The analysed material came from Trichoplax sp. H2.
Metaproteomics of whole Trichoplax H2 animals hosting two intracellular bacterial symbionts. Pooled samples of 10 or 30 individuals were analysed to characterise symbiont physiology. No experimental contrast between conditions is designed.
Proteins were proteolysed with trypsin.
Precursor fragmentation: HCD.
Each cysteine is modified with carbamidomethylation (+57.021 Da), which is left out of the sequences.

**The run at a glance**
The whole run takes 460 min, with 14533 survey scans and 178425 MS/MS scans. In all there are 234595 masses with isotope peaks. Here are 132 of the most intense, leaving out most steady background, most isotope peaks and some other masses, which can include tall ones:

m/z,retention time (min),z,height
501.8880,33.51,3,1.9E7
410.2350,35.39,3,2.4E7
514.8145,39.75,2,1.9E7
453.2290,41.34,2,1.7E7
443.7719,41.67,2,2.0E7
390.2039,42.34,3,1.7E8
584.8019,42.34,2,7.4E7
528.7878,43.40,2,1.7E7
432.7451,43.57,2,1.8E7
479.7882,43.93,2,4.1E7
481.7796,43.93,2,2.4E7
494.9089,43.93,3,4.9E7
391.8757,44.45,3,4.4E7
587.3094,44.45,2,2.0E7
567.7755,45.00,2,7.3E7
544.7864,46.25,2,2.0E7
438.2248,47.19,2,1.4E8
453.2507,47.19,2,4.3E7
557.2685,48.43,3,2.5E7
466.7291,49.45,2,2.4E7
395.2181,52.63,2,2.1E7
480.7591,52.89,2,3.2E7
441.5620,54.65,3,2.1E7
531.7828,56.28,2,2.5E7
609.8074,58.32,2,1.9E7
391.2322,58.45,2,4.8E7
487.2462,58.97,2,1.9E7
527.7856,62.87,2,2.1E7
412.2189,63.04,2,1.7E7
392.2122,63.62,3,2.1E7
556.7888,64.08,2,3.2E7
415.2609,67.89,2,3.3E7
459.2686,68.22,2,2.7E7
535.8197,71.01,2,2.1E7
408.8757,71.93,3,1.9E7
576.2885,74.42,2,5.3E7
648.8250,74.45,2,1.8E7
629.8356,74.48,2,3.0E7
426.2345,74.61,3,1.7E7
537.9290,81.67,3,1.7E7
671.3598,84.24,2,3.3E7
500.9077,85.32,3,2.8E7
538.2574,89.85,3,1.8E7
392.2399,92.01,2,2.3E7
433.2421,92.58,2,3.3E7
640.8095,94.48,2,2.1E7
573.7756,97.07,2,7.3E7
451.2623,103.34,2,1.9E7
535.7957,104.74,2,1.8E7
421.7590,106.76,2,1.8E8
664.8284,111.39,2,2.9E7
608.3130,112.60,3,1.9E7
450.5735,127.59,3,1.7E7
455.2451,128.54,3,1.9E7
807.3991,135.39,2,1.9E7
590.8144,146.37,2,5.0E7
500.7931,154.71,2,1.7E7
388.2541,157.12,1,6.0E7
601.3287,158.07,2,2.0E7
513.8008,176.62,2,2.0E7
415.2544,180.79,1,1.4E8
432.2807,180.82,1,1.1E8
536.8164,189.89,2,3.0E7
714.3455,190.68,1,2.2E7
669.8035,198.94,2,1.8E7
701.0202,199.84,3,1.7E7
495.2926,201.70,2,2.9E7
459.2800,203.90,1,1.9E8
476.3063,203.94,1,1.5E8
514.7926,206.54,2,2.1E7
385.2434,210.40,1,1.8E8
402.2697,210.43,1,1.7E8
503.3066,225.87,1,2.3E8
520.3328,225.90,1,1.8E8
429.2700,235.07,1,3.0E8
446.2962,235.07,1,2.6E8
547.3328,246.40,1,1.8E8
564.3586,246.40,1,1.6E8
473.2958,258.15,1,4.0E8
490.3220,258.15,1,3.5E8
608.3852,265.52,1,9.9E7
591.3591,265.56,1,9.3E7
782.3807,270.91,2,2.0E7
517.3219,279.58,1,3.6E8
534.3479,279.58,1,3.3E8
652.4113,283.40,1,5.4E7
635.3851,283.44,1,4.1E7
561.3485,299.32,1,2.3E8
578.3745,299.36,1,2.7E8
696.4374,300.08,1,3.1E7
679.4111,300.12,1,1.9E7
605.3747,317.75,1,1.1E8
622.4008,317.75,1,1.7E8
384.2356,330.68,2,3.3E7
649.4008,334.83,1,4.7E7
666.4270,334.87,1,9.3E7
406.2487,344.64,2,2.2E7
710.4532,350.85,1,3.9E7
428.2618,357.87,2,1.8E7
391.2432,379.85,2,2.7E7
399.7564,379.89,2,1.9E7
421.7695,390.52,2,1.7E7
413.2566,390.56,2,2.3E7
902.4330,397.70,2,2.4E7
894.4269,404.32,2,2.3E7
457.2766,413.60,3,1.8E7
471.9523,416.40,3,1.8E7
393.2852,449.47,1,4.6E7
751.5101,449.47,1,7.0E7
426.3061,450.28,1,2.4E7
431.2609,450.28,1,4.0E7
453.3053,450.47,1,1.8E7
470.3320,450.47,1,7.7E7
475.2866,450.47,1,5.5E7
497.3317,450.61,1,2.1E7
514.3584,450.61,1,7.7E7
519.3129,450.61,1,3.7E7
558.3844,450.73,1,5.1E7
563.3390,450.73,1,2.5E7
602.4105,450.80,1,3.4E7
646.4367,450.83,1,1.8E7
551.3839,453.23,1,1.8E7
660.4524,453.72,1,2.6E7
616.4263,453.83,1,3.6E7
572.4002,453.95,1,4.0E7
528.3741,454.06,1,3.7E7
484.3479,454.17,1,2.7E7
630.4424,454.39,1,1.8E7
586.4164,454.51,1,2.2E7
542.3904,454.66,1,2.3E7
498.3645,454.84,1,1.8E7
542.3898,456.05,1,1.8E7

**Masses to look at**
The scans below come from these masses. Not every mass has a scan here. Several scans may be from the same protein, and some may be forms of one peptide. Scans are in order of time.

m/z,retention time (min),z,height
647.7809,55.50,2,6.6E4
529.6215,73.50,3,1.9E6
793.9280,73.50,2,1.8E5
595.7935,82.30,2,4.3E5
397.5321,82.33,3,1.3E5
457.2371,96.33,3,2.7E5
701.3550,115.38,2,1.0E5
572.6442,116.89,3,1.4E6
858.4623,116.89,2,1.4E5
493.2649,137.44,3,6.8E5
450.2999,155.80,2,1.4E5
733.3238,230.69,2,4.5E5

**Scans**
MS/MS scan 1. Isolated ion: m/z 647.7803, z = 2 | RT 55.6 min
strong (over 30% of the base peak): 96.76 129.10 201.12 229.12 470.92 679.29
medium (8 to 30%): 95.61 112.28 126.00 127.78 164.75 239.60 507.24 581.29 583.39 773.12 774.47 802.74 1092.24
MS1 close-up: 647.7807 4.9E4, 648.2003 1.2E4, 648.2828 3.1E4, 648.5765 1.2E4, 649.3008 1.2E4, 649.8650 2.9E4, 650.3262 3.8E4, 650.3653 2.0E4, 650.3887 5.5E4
Interpretation: VENSWGDSSGEK
Conf.: probable, 90%
Peak identities:
- a2, 201.12
- b2, 229.12
- y1-H2O, 129.10
- y7, 679.29
- y5, 507.24

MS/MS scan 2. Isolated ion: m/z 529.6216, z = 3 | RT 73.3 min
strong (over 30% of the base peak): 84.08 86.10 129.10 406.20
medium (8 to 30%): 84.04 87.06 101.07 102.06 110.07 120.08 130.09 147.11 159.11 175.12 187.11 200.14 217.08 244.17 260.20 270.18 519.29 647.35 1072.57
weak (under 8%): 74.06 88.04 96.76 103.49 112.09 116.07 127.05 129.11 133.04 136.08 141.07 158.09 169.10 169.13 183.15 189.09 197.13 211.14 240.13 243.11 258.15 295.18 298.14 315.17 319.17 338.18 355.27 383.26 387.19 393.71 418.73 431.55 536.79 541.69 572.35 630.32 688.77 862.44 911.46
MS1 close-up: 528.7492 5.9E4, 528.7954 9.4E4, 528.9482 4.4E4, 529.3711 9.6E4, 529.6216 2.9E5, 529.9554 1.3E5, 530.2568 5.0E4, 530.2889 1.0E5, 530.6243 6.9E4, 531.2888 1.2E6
Interpretation: VSEAKPITNQLSSGR
Conf.: confident, 99%
Peak identities:
- Imm-L/I, 86.10
- Imm-K-NH3, 84.08
- y4, 406.20
- a2, 159.11
- Imm-E, 102.06
- y5, 519.29
- y1, 175.12
- Imm-E-H2O, 84.04
- b2, 187.11
- y10, 1072.57
- Imm-Q, 101.07
- y6, 647.35
- Imm-N, 87.06
- b2-H2O, 169.10
- Imm-T, 74.06
- Imm-R, 129.11
- y10++, 536.79
- y3, 319.17
- Imm-R-NH3, 112.09
- b3-H2O, 298.14
- y1-NH3, 158.09
- y8, 862.44
- b5++, 258.15
- y6-H2O++, 315.17
- y6-NH3, 630.32
- b4, 387.19

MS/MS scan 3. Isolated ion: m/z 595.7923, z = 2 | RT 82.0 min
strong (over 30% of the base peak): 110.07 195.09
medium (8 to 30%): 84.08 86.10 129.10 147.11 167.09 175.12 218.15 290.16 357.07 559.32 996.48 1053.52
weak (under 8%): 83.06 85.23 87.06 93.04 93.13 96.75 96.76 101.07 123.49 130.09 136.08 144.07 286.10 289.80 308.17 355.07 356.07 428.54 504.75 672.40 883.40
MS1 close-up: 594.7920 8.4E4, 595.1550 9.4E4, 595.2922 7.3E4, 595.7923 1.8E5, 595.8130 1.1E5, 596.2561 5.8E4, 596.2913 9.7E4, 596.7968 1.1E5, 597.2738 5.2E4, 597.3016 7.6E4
Interpretation: HGLSETYLDR
Conf.: probable, 90%
Peak identities:
- Imm-H, 110.07
- b2, 195.09
- y1, 175.12
- y9, 1053.52
- Imm-L/I, 86.10
- b3-H2O, 290.16
- a2, 167.09
- b3, 308.17
- Imm-Y, 136.08

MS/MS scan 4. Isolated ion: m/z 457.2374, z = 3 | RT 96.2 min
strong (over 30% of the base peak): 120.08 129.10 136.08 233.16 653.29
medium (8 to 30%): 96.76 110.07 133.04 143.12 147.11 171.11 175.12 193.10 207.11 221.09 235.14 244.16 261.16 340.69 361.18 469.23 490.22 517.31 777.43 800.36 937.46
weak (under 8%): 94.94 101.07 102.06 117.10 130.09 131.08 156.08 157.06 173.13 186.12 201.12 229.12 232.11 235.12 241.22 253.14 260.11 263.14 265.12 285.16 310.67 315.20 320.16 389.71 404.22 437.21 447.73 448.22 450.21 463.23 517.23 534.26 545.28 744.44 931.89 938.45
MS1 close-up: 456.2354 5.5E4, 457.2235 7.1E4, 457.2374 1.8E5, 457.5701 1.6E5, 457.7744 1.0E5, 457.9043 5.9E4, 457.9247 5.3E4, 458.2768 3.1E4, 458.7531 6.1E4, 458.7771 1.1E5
Interpretation: LGYVCPHEVAPK
Conf.: confident, 99%
Peak identities:
- Imm-Y, 136.08
- y1-H2O, 129.10
- y7, 777.43
- y1, 147.11
- b2, 171.11
- y2, 244.16
- Imm-H, 110.07
- a2, 143.12
- y6++, 340.69
- Imm-C(cam), 133.04
- y8++, 469.23
- y8, 937.46
- int. GYV, 320.16
- int. PHEVA, 534.26
- y1-NH3, 130.09
- Imm-E, 102.06
- int. HEVA, 437.21
- int. PHEV, 463.23
- y3, 315.20

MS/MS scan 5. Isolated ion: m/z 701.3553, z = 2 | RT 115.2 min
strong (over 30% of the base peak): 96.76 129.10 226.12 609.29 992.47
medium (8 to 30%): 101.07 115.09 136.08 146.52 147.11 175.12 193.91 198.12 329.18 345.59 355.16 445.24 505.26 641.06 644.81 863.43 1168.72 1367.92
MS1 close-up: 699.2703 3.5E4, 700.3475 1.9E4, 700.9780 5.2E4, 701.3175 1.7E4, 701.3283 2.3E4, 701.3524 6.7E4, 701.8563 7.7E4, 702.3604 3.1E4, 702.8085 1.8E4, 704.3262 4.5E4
Interpretation: none found

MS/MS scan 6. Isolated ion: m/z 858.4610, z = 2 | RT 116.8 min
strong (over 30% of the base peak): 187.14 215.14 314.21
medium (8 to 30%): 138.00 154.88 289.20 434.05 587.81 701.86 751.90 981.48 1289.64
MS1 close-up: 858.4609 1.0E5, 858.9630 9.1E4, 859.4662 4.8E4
Interpretation: TLVLDTNANKEELQK
Conf.: probable, 90%
Peak identities:
- b2, 215.14
- a2, 187.14
- b3, 314.21
- y12++, 701.86
- y11, 1289.64
- y10++, 587.81

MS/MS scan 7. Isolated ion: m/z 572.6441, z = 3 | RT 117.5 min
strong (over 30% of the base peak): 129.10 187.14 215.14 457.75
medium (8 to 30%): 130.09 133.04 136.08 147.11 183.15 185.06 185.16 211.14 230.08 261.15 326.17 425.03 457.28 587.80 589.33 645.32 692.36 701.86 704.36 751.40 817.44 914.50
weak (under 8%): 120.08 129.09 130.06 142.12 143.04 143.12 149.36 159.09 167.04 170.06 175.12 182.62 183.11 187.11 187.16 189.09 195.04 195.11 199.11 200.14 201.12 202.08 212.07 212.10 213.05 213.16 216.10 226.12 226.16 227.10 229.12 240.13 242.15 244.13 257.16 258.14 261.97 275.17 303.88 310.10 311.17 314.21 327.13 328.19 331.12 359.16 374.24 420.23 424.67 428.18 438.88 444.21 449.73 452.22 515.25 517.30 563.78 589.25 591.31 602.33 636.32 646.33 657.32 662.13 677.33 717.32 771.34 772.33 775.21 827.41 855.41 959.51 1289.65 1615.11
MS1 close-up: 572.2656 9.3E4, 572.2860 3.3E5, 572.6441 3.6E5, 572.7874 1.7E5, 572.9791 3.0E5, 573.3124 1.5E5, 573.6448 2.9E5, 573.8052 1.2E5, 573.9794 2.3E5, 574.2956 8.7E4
Same neutral mass as scan 6, in a different charge state. Shared peaks include scan 6's b2, b3, y10++, y11 and y12++.
Interpretation: TLVLDTNANKEELQK
Conf.: confident, 99%
Peak identities:
- a2, 187.14
- y1-H2O, 129.10
- b2, 215.14
- y13++, 751.40
- y1, 147.11
- y12++, 701.86
- y11++, 645.32
- y10++, 587.80
- y1-NH3, 130.09
- y2-NH3, 258.14
- y2, 275.17
- y11, 1289.65
- b11-H2O++, 591.31
- y5, 646.33
- b3, 314.21
- y8, 959.51
- int. VLD, 328.19
- int. LDTN, 444.21
- y11-H2O++, 636.32
- y4, 517.30
- y2-H2O, 257.16
- int. DTN, 331.12
Another precursor seems to contribute: DNPLDSQLNK/2 at m/z 572.29, with b2 230.08, y2 261.15, b3 327.13, y3 374.24, y5 589.33, y6 704.36, y7 817.44, y8 914.50

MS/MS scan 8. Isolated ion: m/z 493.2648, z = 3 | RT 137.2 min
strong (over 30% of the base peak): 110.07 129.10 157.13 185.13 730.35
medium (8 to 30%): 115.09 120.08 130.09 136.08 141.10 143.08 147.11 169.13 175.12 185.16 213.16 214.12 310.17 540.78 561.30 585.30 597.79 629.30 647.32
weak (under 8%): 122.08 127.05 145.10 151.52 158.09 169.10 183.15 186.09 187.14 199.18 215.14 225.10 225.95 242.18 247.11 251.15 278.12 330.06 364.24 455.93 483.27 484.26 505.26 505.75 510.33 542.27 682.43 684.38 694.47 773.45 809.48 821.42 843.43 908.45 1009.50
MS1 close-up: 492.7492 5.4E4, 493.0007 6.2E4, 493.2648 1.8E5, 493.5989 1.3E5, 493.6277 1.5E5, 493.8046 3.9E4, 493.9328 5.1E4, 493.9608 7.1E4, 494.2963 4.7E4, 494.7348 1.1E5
Interpretation: AIVNATSHVFQYK
Conf.: confident, 99%
Peak identities:
- a2, 157.13
- y1-H2O, 129.10
- Imm-H, 110.07
- b2, 185.13
- y1, 147.11
- int. IV-CO, 185.16
- Imm-Y, 136.08
- int. IV, 213.16
- Imm-F, 120.08
- int. VN, 214.12
- y1-NH3, 130.09
- y11++, 647.32
- y4, 585.30
- y2, 310.17
- y9++, 540.78
- y10++, 597.79
- y8++, 505.26
- int. NA-CO, 158.09
- y5, 684.38
- y6, 821.42
- y7, 908.45
- y8, 1009.50
- int. NA, 186.09
- int. SH, 225.10

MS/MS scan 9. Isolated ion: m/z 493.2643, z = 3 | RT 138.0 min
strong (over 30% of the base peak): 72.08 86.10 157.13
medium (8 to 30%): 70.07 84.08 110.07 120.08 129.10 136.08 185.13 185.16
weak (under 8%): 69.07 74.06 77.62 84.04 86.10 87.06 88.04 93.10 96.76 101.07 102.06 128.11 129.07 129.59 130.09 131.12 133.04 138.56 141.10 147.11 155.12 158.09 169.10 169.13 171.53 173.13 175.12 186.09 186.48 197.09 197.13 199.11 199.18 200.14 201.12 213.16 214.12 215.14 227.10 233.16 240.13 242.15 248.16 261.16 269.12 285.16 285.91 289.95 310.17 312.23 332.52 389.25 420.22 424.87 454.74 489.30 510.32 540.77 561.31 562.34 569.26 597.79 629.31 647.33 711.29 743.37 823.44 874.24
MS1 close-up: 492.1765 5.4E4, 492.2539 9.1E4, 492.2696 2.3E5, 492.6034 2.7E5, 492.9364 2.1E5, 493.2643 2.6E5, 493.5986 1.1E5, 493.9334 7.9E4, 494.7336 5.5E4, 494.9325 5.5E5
Same precursor as scan 8. Recurring here: scan 8's b2, y1, y2, y9++, y10++ and y11++.
Interpretation: AIVNATSHVFQYK
Conf.: confident, 98%
Peak identities:
- Imm-L/I, 86.10
- a2, 157.13
- Imm-V, 72.08
- y1-H2O, 129.10
- Imm-H, 110.07
- Imm-F, 120.08
- Imm-K-NH3, 84.08
- b2, 185.13
- Imm-Y, 136.08
- int. IV-CO, 185.16
- Imm-Q-NH3, 84.04
- y1, 147.11
- int. VN, 214.12
- int. IV, 213.16
- y1-NH3, 130.09
- y1++, 74.06
- y2, 310.17
- y11++, 647.33
- int. NA-CO, 158.09
- int. NA, 186.09
- Imm-N, 87.06
- y3-H2O, 420.22
- Imm-Q, 101.07
- y9++, 540.77
- int. VNA, 285.16
- y10++, 597.79
- y7++, 454.74

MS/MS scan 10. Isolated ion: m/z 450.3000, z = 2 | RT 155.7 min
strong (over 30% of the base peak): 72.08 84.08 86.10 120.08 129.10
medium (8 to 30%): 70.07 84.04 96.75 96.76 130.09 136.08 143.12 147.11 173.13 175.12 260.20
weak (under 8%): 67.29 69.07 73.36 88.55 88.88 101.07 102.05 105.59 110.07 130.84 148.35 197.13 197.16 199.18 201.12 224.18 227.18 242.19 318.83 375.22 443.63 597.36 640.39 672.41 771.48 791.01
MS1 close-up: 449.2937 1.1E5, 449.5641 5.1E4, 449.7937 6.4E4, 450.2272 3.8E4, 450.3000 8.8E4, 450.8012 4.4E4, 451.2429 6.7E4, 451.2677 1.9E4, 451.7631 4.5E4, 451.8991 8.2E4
Interpretation: KLGLLDLK
Conf.: possible, 45%
Other contenders: something unlisted, possible, 55%
Peak identities:
- Imm-L/I, 86.10
- Imm-K-NH3, 84.08
- y1-H2O, 129.10
- y2, 260.20
- y1, 147.11
- y1-NH3, 130.09
- b2, 242.19
- y3, 375.22
- b2-H2O, 224.18

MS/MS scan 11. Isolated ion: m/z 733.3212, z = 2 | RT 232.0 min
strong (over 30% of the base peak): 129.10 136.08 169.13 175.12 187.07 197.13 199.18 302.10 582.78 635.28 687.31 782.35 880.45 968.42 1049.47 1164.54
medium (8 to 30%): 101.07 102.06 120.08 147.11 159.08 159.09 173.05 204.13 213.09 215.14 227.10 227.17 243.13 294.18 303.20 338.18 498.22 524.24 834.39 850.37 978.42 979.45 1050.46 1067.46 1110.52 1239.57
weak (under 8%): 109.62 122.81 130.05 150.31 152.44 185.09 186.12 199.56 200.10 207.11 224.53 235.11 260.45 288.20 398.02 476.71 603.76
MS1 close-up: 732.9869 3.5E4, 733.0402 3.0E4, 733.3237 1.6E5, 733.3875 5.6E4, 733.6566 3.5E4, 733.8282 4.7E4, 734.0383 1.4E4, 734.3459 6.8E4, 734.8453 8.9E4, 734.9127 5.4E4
Interpretation: DGEPVWFGCDVGK
Conf.: confident, 99%
Peak identities:
- y8, 968.42
- y7, 782.35
- y9-H2O, 1049.47
- y10, 1164.54
- y6, 635.28
- y10++, 582.78
- b3, 302.10
- y1-H2O, 129.10
- y2, 204.13
- b2, 173.05
- Imm-E, 102.06
- Imm-F, 120.08
- Imm-W, 159.09
- y3, 303.20
- y1, 147.11
- b5, 498.22
- y9-NH3, 1050.46
- y2-H2O, 186.12

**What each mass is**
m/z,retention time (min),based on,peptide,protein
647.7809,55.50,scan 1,VENSWGDSSGEK,Bleomycin hydrolase (B3S4M2)
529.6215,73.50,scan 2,VSEAKPITNQLSSGR,Bleomycin hydrolase (B3S4M2)
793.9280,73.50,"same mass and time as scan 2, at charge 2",VSEAKPITNQLSSGR,Bleomycin hydrolase (B3S4M2)
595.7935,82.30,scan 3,HGLSETYLDR,Bleomycin hydrolase (B3S4M2)
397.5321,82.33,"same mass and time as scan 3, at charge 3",HGLSETYLDR,Bleomycin hydrolase (B3S4M2)
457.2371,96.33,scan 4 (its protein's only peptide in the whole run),LGYVCPHEVAPK,Transportin-1 (B3S1P3) (rests on one peptide)
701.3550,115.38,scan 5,unknown,-
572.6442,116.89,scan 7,TLVLDTNANKEELQK,Bleomycin hydrolase (B3S4M2)
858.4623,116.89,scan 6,TLVLDTNANKEELQK,Bleomycin hydrolase (B3S4M2)
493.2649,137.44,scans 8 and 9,AIVNATSHVFQYK,Bleomycin hydrolase (B3S4M2)
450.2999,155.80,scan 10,KLGLLDLK (only a guess),"Bleomycin hydrolase (B3S4M2), if the peptide is right"
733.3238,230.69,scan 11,DGEPVWFGCDVGK,Bleomycin hydrolase (B3S4M2)

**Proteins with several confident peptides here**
- Scans 1, 2, 3, 6, 7, 8, 9 and 11: 6 peptides of Bleomycin hydrolase (TRIADDRAFT_28626, B3S4M2, Trichoplax adhaerens). These scans cover residues 38-75, 197-211, 320-332 and 394-405 of its 454 residues. Scan 10 may belong here too.